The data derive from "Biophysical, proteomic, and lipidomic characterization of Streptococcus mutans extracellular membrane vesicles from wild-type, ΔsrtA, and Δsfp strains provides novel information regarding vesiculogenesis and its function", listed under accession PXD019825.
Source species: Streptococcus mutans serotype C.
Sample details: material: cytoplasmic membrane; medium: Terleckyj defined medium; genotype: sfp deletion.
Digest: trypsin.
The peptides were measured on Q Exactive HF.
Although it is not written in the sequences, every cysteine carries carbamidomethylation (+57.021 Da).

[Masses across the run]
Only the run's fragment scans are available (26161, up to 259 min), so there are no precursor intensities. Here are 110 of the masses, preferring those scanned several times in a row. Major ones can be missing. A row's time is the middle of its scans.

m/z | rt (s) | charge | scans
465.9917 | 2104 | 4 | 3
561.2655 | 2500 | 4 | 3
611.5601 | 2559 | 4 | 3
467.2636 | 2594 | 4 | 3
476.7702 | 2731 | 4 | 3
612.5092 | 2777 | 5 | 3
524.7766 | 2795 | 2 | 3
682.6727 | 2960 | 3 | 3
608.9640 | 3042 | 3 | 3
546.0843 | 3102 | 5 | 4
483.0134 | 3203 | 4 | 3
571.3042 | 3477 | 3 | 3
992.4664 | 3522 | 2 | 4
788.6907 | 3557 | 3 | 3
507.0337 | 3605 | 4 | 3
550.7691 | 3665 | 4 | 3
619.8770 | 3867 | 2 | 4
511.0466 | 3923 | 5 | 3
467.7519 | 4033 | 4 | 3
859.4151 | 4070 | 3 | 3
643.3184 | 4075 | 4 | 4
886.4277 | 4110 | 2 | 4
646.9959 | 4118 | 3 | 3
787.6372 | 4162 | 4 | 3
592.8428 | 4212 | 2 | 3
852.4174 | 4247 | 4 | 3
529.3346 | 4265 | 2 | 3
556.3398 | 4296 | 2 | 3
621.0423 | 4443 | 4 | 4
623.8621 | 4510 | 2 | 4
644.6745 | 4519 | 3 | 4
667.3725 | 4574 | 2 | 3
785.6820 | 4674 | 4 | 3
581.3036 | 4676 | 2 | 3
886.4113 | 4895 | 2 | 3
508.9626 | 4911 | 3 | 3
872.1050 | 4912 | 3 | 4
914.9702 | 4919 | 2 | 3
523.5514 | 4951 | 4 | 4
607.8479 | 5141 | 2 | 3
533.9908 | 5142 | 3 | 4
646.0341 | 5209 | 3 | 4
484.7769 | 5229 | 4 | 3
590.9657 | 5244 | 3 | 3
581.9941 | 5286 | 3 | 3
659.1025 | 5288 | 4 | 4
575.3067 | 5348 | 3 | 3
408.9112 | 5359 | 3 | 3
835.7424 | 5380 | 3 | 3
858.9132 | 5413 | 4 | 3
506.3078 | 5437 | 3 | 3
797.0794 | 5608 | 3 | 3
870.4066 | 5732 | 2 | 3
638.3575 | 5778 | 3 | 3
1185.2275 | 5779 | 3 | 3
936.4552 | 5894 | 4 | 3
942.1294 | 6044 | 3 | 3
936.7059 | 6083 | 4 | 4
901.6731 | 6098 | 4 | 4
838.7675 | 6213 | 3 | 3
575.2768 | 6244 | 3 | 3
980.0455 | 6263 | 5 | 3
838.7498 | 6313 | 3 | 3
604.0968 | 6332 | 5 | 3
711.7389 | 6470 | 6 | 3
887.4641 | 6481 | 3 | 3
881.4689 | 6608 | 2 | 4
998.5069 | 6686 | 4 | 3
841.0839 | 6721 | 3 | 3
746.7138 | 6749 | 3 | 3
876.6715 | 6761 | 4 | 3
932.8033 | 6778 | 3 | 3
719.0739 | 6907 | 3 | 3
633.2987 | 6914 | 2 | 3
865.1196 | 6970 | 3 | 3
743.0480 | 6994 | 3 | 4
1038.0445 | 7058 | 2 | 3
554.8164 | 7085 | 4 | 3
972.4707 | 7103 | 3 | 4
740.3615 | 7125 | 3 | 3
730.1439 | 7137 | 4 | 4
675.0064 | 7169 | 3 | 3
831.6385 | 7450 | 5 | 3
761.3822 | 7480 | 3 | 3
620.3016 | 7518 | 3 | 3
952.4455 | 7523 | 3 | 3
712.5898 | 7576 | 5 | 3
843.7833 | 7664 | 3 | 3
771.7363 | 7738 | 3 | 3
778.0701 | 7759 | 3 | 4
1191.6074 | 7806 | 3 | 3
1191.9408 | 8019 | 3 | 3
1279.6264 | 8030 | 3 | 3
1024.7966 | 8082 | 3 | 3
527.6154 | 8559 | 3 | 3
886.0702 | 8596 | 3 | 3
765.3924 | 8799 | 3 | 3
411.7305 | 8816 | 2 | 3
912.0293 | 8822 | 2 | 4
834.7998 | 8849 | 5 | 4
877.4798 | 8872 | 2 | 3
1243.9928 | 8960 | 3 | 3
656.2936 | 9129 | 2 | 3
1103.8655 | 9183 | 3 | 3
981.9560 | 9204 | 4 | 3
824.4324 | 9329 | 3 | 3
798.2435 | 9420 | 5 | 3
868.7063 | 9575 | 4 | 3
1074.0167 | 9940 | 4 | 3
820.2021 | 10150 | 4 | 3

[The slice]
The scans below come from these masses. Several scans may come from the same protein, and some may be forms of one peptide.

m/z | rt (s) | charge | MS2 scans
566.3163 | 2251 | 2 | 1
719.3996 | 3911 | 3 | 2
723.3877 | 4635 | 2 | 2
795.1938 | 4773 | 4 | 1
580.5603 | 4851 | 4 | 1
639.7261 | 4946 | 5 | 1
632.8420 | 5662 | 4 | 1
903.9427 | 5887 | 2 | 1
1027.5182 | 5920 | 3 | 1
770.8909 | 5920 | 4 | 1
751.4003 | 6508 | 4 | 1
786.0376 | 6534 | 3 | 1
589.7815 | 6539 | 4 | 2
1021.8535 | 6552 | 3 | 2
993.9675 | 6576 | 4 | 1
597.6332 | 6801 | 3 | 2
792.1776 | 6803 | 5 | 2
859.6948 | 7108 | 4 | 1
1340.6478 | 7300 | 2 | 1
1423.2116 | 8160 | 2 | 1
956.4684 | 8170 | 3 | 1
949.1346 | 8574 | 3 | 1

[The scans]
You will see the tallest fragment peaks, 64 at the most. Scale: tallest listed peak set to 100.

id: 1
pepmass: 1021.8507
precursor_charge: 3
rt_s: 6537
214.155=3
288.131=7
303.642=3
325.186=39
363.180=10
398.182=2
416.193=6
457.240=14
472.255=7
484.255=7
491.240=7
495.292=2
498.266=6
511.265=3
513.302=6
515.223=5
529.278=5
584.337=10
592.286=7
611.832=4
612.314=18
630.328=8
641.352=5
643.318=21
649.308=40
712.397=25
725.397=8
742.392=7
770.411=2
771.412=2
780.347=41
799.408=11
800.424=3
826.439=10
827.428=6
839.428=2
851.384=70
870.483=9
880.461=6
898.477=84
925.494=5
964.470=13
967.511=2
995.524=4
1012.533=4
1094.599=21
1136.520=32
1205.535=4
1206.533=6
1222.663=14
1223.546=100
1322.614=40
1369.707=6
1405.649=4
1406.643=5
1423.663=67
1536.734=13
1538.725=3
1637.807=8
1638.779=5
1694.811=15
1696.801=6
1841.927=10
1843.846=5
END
Explained peaks: 288.131 = y5-NH3^2+ | 325.186 = int(PVQ) | 363.180 = y3 | 472.255 = int(PVQF) | 491.240 = y4 | 495.292 = b5-H2O | 498.266 = b10^2+ | 511.265 = int(WPVQ) | 513.302 = b5 | 529.278 = int(PVQFG) | 584.337 = b6 | 592.286 = y5 | 611.832 = b12^2+ | 630.328 = int(PVQFGT) | 641.352 = b7 | 649.308 = y6 | 712.397 = b8 | 780.347 = y7 | 851.384 = y8 | 870.483 = a9 | 880.461 = b9-H2O | 898.477 = b9 | 964.470 = y9 | 995.524 = b10 | 1094.599 = b11 | 1136.520 = y11 | 1205.535 = y12-H2O | 1206.533 = y12-NH3 | 1222.663 = b12 | 1223.546 = y12 | 1322.614 = y13 | 1369.707 = b13 | 1405.649 = y14-H2O | 1406.643 = y14-NH3 | 1423.663 = y14 | 1536.734 = y15 | 1637.807 = y16 | 1694.811 = y17
Matches: {"VGVKEAGAWPVQFGTITVSDGIAMGTQGMR": 0.99}
Protein: Dihydroxy-acid dehydratase (ilvD, Q8DRT7)

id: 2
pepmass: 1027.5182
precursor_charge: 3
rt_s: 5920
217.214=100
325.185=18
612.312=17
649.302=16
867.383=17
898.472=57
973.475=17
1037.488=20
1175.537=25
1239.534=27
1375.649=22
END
Explained peaks: 325.185 = int(PVQ) | 649.302 = y6 | 867.383 = y8 | 898.472 = b9 | 973.475 = y10-CH4SO | 1037.488 = y10 | 1175.537 = y12-CH4SO | 1239.534 = y12 | 1375.649 = y14-CH4SO
Matches: {"VGVKEAGAWPVQFGTITVSDGIAM(ox)GTQGMR as its M+1 isotope": 0.55}
Protein: Dihydroxy-acid dehydratase (ilvD, Q8DRT7), if the peptide is right

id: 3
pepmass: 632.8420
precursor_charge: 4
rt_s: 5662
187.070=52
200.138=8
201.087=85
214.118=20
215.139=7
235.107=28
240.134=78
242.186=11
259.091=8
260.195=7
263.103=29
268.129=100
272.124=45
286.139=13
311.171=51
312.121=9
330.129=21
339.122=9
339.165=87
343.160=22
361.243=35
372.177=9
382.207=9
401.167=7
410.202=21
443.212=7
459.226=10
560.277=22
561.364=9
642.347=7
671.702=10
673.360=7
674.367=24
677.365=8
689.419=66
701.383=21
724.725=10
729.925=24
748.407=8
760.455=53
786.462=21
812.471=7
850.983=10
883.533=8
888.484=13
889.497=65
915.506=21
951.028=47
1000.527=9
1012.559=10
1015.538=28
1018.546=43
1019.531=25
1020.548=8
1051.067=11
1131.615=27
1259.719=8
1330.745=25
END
Explained peaks: 187.070 = b2 | 200.138 = int(KA) | 201.087 = int(AE) | 214.118 = int(AAA) | 215.139 = int(TL) | 242.186 = y2-H2O | 259.091 = int(EE) | 260.195 = y2 | 268.129 = b3-H2O | 272.124 = int(AAE) | 286.139 = b3 | 330.129 = int(EAE) | 339.165 = b4-H2O | 343.160 = int(AAAE) | 361.243 = y3 | 372.177 = int(EEL) | 401.167 = int(AEAE) | 410.202 = b5-H2O | 443.212 = int(AEEL) | 561.364 = y5 | 677.365 = y19^3+ | 689.419 = y7 | 724.725 = y21^3+ | 729.925 = y14^2+ | 748.407 = y22^3+ | 760.455 = y8 | 786.462 = y15^2+ | 850.983 = y16^2+ | 889.497 = y9 | 915.506 = y17^2+ | 951.028 = y18^2+ | 1000.527 = y10-H2O | 1015.538 = y19^2+ | 1018.546 = y10 | 1051.067 = y20^2+ | 1131.615 = y11 | 1259.719 = y12 | 1330.745 = y13
Matches: {"EGVAAAEAEELKAKLEEAGATVTLK": 0.99}
Protein: Large ribosomal subunit protein bL12 (rplL, Q8DUG9)

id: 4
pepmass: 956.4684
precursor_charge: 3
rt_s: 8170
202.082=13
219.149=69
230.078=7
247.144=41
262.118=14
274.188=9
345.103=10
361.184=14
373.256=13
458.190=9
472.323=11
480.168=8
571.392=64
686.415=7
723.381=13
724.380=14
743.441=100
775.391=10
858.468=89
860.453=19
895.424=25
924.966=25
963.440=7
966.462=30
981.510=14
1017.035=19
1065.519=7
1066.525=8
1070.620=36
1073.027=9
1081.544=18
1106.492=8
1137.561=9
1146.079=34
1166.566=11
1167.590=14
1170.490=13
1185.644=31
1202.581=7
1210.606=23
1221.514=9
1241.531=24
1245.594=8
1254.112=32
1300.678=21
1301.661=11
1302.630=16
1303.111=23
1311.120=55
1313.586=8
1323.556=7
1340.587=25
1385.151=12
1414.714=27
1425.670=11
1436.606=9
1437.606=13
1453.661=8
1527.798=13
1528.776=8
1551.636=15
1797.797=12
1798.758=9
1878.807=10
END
Explained peaks: 202.082 = int(NS) | 219.149 = a2 | 230.078 = int(ND) | 247.144 = b2 | 262.118 = int(FN) | 274.188 = y2 | 345.103 = int(NDD) | 361.184 = b3 | 373.256 = y3 | 458.190 = int(LNDD) | 472.323 = y4 | 571.392 = y5 | 686.415 = y6 | 743.441 = y7 | 858.468 = y8 | 924.966 = y17^2+ | 981.510 = y18^2+ | 1017.035 = y19^2+ | 1070.620 = y10 | 1073.027 = y20-NH3^2+ | 1081.544 = y20^2+ | 1137.561 = y21-NH3^2+ | 1146.079 = y21^2+ | 1170.490 = b10 | 1185.644 = y11 | 1210.606 = y22^2+ | 1241.531 = b11 | 1245.594 = y23-NH3^2+ | 1254.112 = y23^2+ | 1300.678 = y12 | 1302.630 = y24-NH3^2+ | 1311.120 = y24^2+ | 1323.556 = b12-NH3 | 1340.587 = b12 | 1414.714 = y13 | 1453.661 = b13 | 1527.798 = y14 | 1797.797 = b16
Matches: {"VFNSEEEAIEAVLNDDIVDGDVVVVR plus a sodium ion in place of a proton (+21.982 Da), site not determined": 0.90}
Protein: Dihydroxy-acid dehydratase (ilvD, Q8DRT7)

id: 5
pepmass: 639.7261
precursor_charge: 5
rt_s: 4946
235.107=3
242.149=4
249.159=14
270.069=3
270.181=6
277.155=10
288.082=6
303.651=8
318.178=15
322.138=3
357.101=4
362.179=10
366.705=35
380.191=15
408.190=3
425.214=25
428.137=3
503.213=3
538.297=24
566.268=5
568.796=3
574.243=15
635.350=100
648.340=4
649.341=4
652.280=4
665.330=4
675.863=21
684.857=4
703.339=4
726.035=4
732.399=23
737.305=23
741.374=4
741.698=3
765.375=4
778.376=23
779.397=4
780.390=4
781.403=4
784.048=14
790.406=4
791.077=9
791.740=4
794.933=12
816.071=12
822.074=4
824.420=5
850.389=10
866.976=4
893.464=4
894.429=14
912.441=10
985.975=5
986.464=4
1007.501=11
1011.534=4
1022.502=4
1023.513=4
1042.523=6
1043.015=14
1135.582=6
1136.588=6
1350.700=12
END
Explained peaks: 249.159 = int(LY-CO) | 277.155 = int(LY) | 318.178 = y5^2+ | 362.179 = b3-H2O | 366.705 = y6^2+ | 380.191 = b3 | 408.190 = y3-NH3 | 425.214 = y3 | 538.297 = y4 | 635.350 = y5 | 703.339 = b17^3+ | 732.399 = y6 | 784.048 = b19^3+ | 1007.501 = b25^3+
Matches: {"ELHFDISDEELKHRQETIELPPLYSR": 0.90}
Protein: Dihydroxy-acid dehydratase (ilvD, Q8DRT7)

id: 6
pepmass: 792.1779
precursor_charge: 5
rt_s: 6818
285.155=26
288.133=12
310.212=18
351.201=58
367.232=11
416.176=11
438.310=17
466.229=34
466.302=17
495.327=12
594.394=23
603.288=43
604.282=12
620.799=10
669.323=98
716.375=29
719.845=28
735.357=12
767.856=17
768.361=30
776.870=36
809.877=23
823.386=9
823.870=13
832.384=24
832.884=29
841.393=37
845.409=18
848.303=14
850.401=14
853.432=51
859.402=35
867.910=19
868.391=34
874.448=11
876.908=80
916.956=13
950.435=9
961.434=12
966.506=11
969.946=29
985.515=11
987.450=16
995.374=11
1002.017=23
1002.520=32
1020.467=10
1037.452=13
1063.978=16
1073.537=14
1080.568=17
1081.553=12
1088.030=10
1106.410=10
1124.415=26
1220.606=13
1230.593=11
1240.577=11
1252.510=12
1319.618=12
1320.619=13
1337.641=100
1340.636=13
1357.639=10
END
Explained peaks: 288.133 = int(TW) | 310.212 = int(PIV) | 351.201 = y3 | 367.232 = int(PIVG) | 416.176 = int(AENT) | 438.310 = int(KPIV) | 466.229 = y4 | 466.302 = int(PIVGV) | 603.288 = y5 | 620.799 = y10^2+ | 669.323 = y11^2+ | 716.375 = y6 | 719.845 = y12^2+ | 735.357 = int(PCNIHL) | 767.856 = y13-H2O^2+ | 768.361 = y13-NH3^2+ | 776.870 = y13^2+ | 809.877 = b15^2+ | 832.384 = y14-H2O^2+ | 832.884 = y14-NH3^2+ | 841.393 = y14^2+ | 848.303 = b8 | 850.401 = b16-H2O^2+ | 853.432 = y7 | 859.402 = b16^2+ | 867.910 = y15-H2O^2+ | 868.391 = y15-NH3^2+ | 876.908 = y15^2+ | 961.434 = y16-NH3^2+ | 966.506 = y8 | 969.946 = y16^2+ | 995.374 = b9 | 1020.467 = y17^2+ | 1063.978 = y18^2+ | 1080.568 = y9 | 1106.410 = b10-H2O | 1124.415 = b10 | 1240.577 = y10 | 1252.510 = b11 | 1319.618 = y11-H2O | 1320.619 = y11-NH3 | 1337.641 = y11
Matches: {"ATGMQDEDFEKPIVGVISTWAENTPCNIHLHDFGK": 0.99}
Protein: Dihydroxy-acid dehydratase (ilvD, Q8DRT7)

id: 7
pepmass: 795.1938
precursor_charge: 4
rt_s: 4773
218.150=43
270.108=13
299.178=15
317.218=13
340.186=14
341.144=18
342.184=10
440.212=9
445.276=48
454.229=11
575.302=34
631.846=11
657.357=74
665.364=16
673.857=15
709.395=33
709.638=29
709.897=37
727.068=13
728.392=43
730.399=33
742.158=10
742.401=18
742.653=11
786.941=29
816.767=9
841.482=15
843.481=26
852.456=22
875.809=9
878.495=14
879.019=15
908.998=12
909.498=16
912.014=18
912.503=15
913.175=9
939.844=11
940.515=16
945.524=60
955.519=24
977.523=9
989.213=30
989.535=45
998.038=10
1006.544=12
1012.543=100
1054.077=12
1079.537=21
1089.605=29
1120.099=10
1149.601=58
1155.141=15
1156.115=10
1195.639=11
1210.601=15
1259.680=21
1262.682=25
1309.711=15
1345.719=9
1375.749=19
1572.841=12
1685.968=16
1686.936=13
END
Explained peaks: 218.150 = y2 | 270.108 = int(DGP) | 317.218 = y3 | 340.186 = int(PLE) | 341.144 = int(ENP) | 342.184 = int(IMP) | 440.212 = int(PDGAV) | 445.276 = y5 | 454.229 = int(PLEN) | 575.302 = y12^2+ | 631.846 = y13^2+ | 657.357 = y7 | 665.364 = b6-H2O | 709.395 = y27^4+ | 728.392 = y8 | 742.158 = y28^4+ | 841.482 = y9 | 913.175 = y26^3+ | 945.524 = y27^3+ | 955.519 = y10 | 989.213 = y28^3+ | 1012.543 = y11 | 1149.601 = y12 | 1262.682 = y13 | 1309.711 = b24^2+ | 1375.749 = y14
Matches: {"VIMPLENPKREDGPLIILHGNLAPDGAVAK": 0.99}
Protein: Dihydroxy-acid dehydratase (ilvD, Q8DRT7)

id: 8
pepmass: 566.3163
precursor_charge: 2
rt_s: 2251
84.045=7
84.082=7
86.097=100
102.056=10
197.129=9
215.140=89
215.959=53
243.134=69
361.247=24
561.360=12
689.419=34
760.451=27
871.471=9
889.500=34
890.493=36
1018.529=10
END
Relative to scan 3, the neutral mass is about 1396.72 Da lighter. Recurring here: that scan's y3, y5, y7, y8, y9 and y10.
Explained peaks: 84.045 = Imm-E-H2O | 84.082 = Imm-K-NH3 | 86.097 = Imm-L/I | 102.056 = Imm-E | 215.140 = a2 | 243.134 = b2 | 361.247 = y3 | 561.360 = y5 | 689.419 = y7 | 760.451 = y8 | 889.500 = y9 | 1018.529 = y10
Matches: {"LEEAGATVTLK": 0.99}
Protein: Large ribosomal subunit protein bL12 (rplL, Q8DUG9)

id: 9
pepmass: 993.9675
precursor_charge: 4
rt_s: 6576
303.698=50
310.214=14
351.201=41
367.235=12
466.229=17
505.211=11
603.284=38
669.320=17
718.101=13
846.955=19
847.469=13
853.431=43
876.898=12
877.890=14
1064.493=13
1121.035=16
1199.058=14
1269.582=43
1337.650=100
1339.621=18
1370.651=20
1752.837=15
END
Compared with scan 6, this peptide measures about 15.99 Da heavier. Recurring here: scan 6's y3, y4, y5, y7, y11, y11^2+ and y15^2+.
Explained peaks: 310.214 = int(PIV) | 351.201 = y3 | 367.235 = int(PIVG) | 466.229 = y4 | 505.211 = b5 | 603.284 = y5 | 669.320 = y11^2+ | 853.431 = y7 | 876.898 = y15^2+ | 1337.650 = y11 | 1752.837 = y15
Matches: {"ATGM(ox)QDEDFEKPIVGVISTWAENTPCNIHLHDFGK": 0.60}
Protein: Dihydroxy-acid dehydratase (ilvD, Q8DRT7), if the peptide is right

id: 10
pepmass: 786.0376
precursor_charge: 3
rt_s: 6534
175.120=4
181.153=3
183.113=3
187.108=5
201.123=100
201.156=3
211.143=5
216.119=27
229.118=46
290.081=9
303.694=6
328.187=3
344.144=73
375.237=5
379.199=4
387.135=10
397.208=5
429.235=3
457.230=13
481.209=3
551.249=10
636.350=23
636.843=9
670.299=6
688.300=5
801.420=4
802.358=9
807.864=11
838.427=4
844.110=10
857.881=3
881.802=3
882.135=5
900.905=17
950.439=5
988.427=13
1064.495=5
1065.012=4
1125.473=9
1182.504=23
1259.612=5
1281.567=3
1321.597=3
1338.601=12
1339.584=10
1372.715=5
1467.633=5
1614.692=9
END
Explained peaks: 187.108 = int(VS) | 201.123 = a2 | 229.118 = b2 | 328.187 = int(DLV) | 344.144 = b3 | 379.199 = y3 | 429.235 = a4 | 457.230 = b4 | 551.249 = y5 | 670.299 = y6-H2O | 688.300 = y6 | 802.358 = y7 | 807.864 = y14^2+ | 900.905 = y16^2+ | 950.439 = y17^2+ | 988.427 = y8 | 1064.495 = y19^2+ | 1125.473 = y9 | 1182.504 = y10 | 1281.567 = y11 | 1338.601 = y12 | 1467.633 = y13 | 1614.692 = y14
Matches: {"DIDLVSVFEGVGHWNHGDMTK": 0.99}
Protein: Dihydroxy-acid dehydratase (ilvD, Q8DRT7)

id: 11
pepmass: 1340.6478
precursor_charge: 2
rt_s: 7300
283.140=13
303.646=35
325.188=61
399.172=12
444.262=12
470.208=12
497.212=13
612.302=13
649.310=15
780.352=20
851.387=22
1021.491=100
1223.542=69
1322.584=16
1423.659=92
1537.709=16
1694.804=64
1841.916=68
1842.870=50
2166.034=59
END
Compared with scan 1, the neutral mass is about 383.25 Da lighter. Recurring here: that scan's y6, y7, y8, y12, y14 and y17.
Explained peaks: 325.188 = int(PVQ) | 497.212 = b5-H2O | 649.310 = y6 | 780.352 = y7 | 851.387 = y8 | 1021.491 = y10 | 1223.542 = y12 | 1423.659 = y14 | 1694.804 = y17 | 1841.916 = y18 | 2166.034 = y21
Matches: {"EAGAWPVQFGTITVSDGIAMGTQGMR": 0.90}
Protein: Dihydroxy-acid dehydratase (ilvD, Q8DRT7)

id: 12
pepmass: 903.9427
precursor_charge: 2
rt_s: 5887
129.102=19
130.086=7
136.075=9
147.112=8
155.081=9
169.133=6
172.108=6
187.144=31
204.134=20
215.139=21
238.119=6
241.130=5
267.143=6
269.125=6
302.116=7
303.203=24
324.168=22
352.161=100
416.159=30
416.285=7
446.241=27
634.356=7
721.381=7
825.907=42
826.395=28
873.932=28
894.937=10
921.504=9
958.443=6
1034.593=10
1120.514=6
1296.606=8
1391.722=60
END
Explained peaks: 129.102 = y1-H2O | 130.086 = y1-NH3 | 147.112 = y1 | 204.134 = y2 | 241.130 = a4 | 269.125 = b4 | 302.116 = int(PGM(ox)) | 303.203 = y3 | 352.161 = b5-CH4SO | 416.159 = b5 | 416.285 = y4 | 634.356 = y6 | 721.381 = y7 | 894.937 = parent-H2O^2+ | 921.504 = y9 | 1034.593 = y10 | 1391.722 = y13
Matches: {"GGPGM(ox)PEMLSLSSMIVGK": 0.99}
Protein: Dihydroxy-acid dehydratase (ilvD, Q8DRT7)

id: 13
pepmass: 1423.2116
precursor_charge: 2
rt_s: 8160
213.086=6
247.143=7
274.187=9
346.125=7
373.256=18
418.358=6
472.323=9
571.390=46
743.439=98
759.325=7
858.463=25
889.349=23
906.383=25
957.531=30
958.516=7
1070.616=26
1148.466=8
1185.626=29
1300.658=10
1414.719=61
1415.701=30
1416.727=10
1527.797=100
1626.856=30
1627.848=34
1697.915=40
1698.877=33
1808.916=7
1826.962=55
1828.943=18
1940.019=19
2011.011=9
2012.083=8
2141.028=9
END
Compared with scan 4, the neutral mass is about 21.97 Da lighter. The peaks in common include scan 4's y5, y7, y8, y10, y11, y12, y13 and y14.
Explained peaks: 247.143 = b2 | 274.187 = y2 | 346.125 = int(SEE) | 373.256 = y3 | 472.323 = y4 | 571.390 = y5 | 743.439 = y7 | 858.463 = y8 | 889.349 = b8-NH3 | 906.383 = b8 | 957.531 = y9 | 1070.616 = y10 | 1185.626 = y11 | 1300.658 = y12 | 1414.719 = y13 | 1527.797 = y14 | 1626.856 = y15 | 1627.848 = y15 13C | 1697.915 = y16 | 1808.916 = y17-H2O | 1826.962 = y17 | 1940.019 = y18
Matches: {"VFNSEEEAIEAVLNDDIVDGDVVVVR": 0.99}
Protein: Dihydroxy-acid dehydratase (ilvD, Q8DRT7)

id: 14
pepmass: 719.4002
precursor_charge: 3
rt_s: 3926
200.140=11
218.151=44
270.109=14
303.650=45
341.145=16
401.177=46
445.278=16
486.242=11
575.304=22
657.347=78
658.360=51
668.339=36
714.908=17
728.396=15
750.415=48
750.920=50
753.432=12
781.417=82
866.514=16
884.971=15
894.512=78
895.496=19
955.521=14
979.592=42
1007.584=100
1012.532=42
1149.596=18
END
Compared with scan 7, the neutral mass is about 1021.57 Da lighter. Shared peaks include scan 7's y2, y5, y7, y8, y10, y11, y12 and y12^2+.
Explained peaks: 200.140 = y2-H2O | 218.151 = y2 | 270.109 = int(DGP) | 341.145 = int(APDG) | 401.177 = b3 | 445.278 = y5 | 575.304 = y12^2+ | 657.347 = y7 | 658.360 = b12^2+ | 668.339 = b6 | 714.908 = b13^2+ | 728.396 = y8 | 750.415 = b14^2+ | 750.920 = b14^2+ 13C | 781.417 = b7 | 866.514 = a8 | 884.971 = b17^2+ | 894.512 = b8 | 955.521 = y10 | 979.592 = a9 | 1007.584 = b9 | 1012.532 = y11 | 1149.596 = y12
Matches: {"REDGPLIILHGNLAPDGAVAK": 0.99}
Protein: Dihydroxy-acid dehydratase (ilvD, Q8DRT7)

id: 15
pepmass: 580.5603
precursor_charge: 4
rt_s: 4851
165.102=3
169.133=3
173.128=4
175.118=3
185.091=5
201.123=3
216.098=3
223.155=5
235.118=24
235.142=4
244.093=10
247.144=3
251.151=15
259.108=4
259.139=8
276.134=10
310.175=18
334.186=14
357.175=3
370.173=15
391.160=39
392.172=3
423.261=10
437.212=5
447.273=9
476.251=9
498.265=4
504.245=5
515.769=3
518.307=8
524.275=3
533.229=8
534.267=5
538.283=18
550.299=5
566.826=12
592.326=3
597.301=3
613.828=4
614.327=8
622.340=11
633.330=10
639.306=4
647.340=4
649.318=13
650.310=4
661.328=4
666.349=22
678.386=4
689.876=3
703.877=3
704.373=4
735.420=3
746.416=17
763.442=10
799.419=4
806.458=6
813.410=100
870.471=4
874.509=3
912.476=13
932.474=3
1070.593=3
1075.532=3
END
Explained peaks: 169.133 = a2 | 185.091 = int(PS) | 216.098 = int(QD-CO) | 223.155 = int(HL-CO) | 235.118 = int(PH) | 244.093 = int(QD) | 247.144 = int(VF) | 251.151 = int(HL) | 276.134 = int(FQ) | 310.175 = y2 | 334.186 = b3 | 357.175 = int(QDL) | 370.173 = int(PSGQ) | 391.160 = int(FQD) | 423.261 = y3 | 437.212 = int(HLAD) | 447.273 = b4 | 504.245 = int(FQDL) | 518.307 = b5 | 533.229 = int(PSGQY) | 534.267 = int(PHLAD) | 538.283 = y4 | 613.828 = b12-NH3^2+ | 614.327 = b12-NH3^2+ 13C | 622.340 = b12^2+ | 633.330 = b6 | 649.318 = y5-NH3 | 666.349 = y5 | 703.877 = b13^2+ | 704.373 = b13^2+ 13C | 746.416 = b7 | 813.410 = y6 | 874.509 = b8 | 912.476 = y7 | 1075.532 = y8
Matches: {"VPHLADLKPSGQYVFQDLYK as its M+1 isotope": 0.99}
Protein: Dihydroxy-acid dehydratase (ilvD, Q8DRT7)

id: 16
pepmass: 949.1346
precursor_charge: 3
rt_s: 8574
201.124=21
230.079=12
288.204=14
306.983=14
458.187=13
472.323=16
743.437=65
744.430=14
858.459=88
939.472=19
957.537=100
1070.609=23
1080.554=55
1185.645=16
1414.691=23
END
The same neutral mass as scan 13, at another charge, but 7 min later. Shared peaks include that scan's y4, y7, y8, y9, y10, y11 and y13.
Explained peaks: 458.187 = int(LNDD) | 472.323 = y4 | 743.437 = y7 | 858.459 = y8 | 957.537 = y9 | 1070.609 = y10 | 1185.645 = y11 | 1414.691 = y13
Matches: {"VFNSEEEAIEAVLNDDIVDGDVVVVR": 0.90}
Protein: Dihydroxy-acid dehydratase (ilvD, Q8DRT7)

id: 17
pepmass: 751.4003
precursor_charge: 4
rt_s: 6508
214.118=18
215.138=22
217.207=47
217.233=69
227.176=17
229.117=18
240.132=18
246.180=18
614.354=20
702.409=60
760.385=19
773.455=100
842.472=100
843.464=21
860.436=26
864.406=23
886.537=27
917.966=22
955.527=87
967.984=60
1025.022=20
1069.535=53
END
Explained peaks: 246.180 = y2 | 614.354 = b6 | 842.472 = b8 | 860.436 = y15^2+ | 955.527 = b9 | 967.984 = y17^2+
Matches: {"LKTGDVVEIITNSNSFGPSRDWINIVK": 0.60}
Protein: GTP diphosphokinase (IGS65_007020, A0AAX1K114), if the peptide is right

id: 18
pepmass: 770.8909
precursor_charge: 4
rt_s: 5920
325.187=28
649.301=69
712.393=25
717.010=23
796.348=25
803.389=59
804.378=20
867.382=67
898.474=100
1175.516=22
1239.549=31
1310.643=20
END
Explained peaks: 325.187 = int(PVQ) | 649.301 = y6 | 712.393 = b8 | 796.348 = y7 | 867.382 = y8 | 898.474 = b9 | 1239.549 = y12
Matches: {"VGVKEAGAWPVQFGTITVSDGIAM(ox)GTQGMR as its M+1 isotope": 0.60}
Protein: Dihydroxy-acid dehydratase (ilvD, Q8DRT7), if the peptide is right

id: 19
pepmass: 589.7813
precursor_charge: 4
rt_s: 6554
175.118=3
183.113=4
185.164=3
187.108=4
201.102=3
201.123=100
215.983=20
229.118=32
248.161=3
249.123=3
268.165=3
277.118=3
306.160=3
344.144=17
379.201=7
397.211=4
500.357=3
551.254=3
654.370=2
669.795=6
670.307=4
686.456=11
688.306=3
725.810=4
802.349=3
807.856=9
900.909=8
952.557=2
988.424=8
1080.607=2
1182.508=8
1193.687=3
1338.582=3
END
The same neutral mass as scan 10, in a different charge state and at about the same time. Shared peaks include scan 10's y5, y6, y7, y8, y10, y12, y14^2+ and y16^2+.
Explained peaks: 187.108 = int(VS) | 201.123 = a2 | 229.118 = b2 | 248.161 = y2 | 249.123 = int(FE-CO) | 277.118 = int(FE) | 344.144 = b3 | 379.201 = y3 | 551.254 = y5 | 669.795 = y12^2+ | 688.306 = y6 | 725.810 = y13-NH3^2+ | 802.349 = y7 | 807.856 = y14^2+ | 900.909 = y16^2+ | 988.424 = y8 | 1182.508 = y10 | 1338.582 = y12
Matches: {"DIDLVSVFEGVGHWNHGDMTK": 0.99}
Protein: Dihydroxy-acid dehydratase (ilvD, Q8DRT7)

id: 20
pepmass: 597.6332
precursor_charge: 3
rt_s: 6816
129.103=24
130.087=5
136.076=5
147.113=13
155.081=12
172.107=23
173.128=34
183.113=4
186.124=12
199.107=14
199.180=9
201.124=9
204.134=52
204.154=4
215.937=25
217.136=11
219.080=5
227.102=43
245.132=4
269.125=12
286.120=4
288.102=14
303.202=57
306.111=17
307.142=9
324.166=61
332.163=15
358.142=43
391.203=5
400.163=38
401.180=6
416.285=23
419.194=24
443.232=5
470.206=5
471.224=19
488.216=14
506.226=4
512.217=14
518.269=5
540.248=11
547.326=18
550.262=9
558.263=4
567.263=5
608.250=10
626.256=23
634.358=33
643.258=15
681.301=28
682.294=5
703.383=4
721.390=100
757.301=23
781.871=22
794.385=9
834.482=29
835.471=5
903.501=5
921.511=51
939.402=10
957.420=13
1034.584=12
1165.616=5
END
Against scan 12, the neutral mass is about 15.99 Da lighter. The peaks in common include scan 12's y1, y2, y3, y4, y6, y7, y9 and y10. Moved by the same mass: scan 12's b5 to 400.163.
Explained peaks: 129.103 = y1-H2O | 130.087 = y1-NH3 | 147.113 = y1 | 155.081 = int(GP) | 173.128 = int(LS-CO) | 183.113 = int(LS-H2O) | 186.124 = y2-H2O | 199.107 = int(PE-CO) | 201.124 = int(LS) | 204.134 = y2 | 217.136 = int(ML-CO) | 219.080 = int(SM) | 227.102 = int(PE) | 245.132 = int(ML) | 269.125 = b4 | 286.120 = int(PGM) | 288.102 = int(SSM-H2O) | 303.202 = y3 | 306.111 = int(SSM) | 332.163 = int(MLS) | 358.142 = int(MPE) | 400.163 = b5 | 416.285 = y4 | 419.194 = int(LSSM) | 471.224 = int(PEML) | 512.217 = int(PGMPE) | 547.326 = y5 | 608.250 = b7-H2O | 626.256 = b7 | 634.358 = y6 | 643.258 = int(PGMPEM) | 703.383 = y7-H2O | 721.390 = y7 | 757.301 = b8 | 781.871 = y15-NH3^2+ | 834.482 = y8 | 903.501 = y9-H2O | 921.511 = y9 | 939.402 = b10-H2O | 957.420 = b10 | 1034.584 = y10 | 1165.616 = y11
Matches: {"GGPGMPEMLSLSSMIVGK": 0.99}
Protein: Dihydroxy-acid dehydratase (ilvD, Q8DRT7)

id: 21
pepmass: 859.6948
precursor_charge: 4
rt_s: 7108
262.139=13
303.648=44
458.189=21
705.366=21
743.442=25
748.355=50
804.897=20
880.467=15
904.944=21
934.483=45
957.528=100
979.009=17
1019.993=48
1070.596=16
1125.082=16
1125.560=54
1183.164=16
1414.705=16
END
Explained peaks: 743.442 = y7 | 748.355 = b14^2+ | 804.897 = b15^2+ | 904.944 = b17^2+ | 957.528 = y9 | 1414.705 = y13
Matches: {"HVGPAKVFNSEEEAIEAVLNDDIVDGDVVVVR as its M+1 isotope": 0.60}
Protein: Dihydroxy-acid dehydratase (ilvD, Q8DRT7), if the peptide is right

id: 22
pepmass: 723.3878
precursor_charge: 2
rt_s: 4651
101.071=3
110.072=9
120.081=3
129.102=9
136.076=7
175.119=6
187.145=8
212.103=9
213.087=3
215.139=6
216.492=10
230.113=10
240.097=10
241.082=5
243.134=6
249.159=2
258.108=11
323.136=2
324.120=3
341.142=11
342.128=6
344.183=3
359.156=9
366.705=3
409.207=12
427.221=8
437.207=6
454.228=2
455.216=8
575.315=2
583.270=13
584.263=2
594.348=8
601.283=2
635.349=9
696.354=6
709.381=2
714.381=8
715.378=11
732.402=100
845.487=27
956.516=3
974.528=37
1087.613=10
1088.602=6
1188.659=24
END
Against scan 5, the neutral mass is about 1748.83 Da lighter. The peaks in common include that scan's y5, y6 and y6^2+.
Explained peaks: 101.071 = a1 | 136.076 = Imm-Y | 175.119 = y1 | 187.145 = int(TI-CO) | 215.139 = int(TI) | 230.113 = a2 | 240.097 = b2-H2O | 241.082 = b2-NH3 | 243.134 = int(IE) | 258.108 = b2 | 341.142 = b3-H2O | 342.128 = b3-NH3 | 344.183 = int(ETI) | 359.156 = b3 | 366.705 = y6^2+ | 454.228 = b4-H2O | 455.216 = b4-NH3 | 583.270 = b5-H2O | 601.283 = b5 | 635.349 = y5 | 696.354 = b6-H2O | 715.378 = y6-NH3 | 732.402 = y6 | 845.487 = y7 | 956.516 = y8-H2O | 974.528 = y8 | 1087.613 = y9 | 1188.659 = y10
Matches: {"QETIELPPLYSR": 0.99}
Protein: Dihydroxy-acid dehydratase (ilvD, Q8DRT7)

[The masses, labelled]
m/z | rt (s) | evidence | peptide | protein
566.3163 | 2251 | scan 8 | LEEAGATVTLK | rplL
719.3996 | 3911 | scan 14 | REDGPLIILHGNLAPDGAVAK | ilvD
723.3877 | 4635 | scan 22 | QETIELPPLYSR | ilvD
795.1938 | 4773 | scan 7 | VIMPLENPKREDGPLIILHGNLAPDGAVAK | ilvD
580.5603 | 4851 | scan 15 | VPHLADLKPSGQYVFQDLYK as its M+1 isotope | ilvD
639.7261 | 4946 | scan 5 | ELHFDISDEELKHRQETIELPPLYSR | ilvD
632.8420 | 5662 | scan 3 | EGVAAAEAEELKAKLEEAGATVTLK | rplL
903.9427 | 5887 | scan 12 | GGPGM(ox)PEMLSLSSMIVGK | ilvD
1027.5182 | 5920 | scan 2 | VGVKEAGAWPVQFGTITVSDGIAM(ox)GTQGMR as its M+1 isotope (uncertain) | ilvD, if the peptide is right
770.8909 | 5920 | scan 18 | VGVKEAGAWPVQFGTITVSDGIAM(ox)GTQGMR as its M+1 isotope (uncertain) | ilvD, if the peptide is right
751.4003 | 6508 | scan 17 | LKTGDVVEIITNSNSFGPSRDWINIVK (uncertain) | GTP diphosphokinase (A0AAX1K114), if the peptide is right
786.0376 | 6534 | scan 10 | DIDLVSVFEGVGHWNHGDMTK | ilvD
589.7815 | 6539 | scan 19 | DIDLVSVFEGVGHWNHGDMTK | ilvD
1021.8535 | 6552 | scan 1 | VGVKEAGAWPVQFGTITVSDGIAMGTQGMR | ilvD
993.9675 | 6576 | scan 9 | ATGM(ox)QDEDFEKPIVGVISTWAENTPCNIHLHDFGK (uncertain) | ilvD, if the peptide is right
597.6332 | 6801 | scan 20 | GGPGMPEMLSLSSMIVGK | ilvD
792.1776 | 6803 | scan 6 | ATGMQDEDFEKPIVGVISTWAENTPCNIHLHDFGK | ilvD
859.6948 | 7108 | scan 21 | HVGPAKVFNSEEEAIEAVLNDDIVDGDVVVVR as its M+1 isotope (uncertain) | ilvD, if the peptide is right
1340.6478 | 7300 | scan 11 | EAGAWPVQFGTITVSDGIAMGTQGMR | ilvD
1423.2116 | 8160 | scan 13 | VFNSEEEAIEAVLNDDIVDGDVVVVR | ilvD
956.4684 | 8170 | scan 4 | VFNSEEEAIEAVLNDDIVDGDVVVVR plus a sodium ion in place of a proton (+21.982 Da), site not determined | ilvD
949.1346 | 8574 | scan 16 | VFNSEEEAIEAVLNDDIVDGDVVVVR | ilvD

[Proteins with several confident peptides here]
- Scans 1, 4, 5, 6, 7, 10, 11, 12, 13, 14, 15, 16, 19, 20 and 22: 11 peptides of Dihydroxy-acid dehydratase (ilvD, Q8DRT7). These scans cover residues 31-65, 69-98, 164-184, 307-326, 371-400, 415-440, 446-463 and 516-541 of its 571 residues. Scans 2, 9, 18 and 21 may belong here too.
- Scans 3 and 8: 2 peptides of Large ribosomal subunit protein bL12 (rplL, Q8DUG9). These scans cover residues 98-122 of its 122 residues.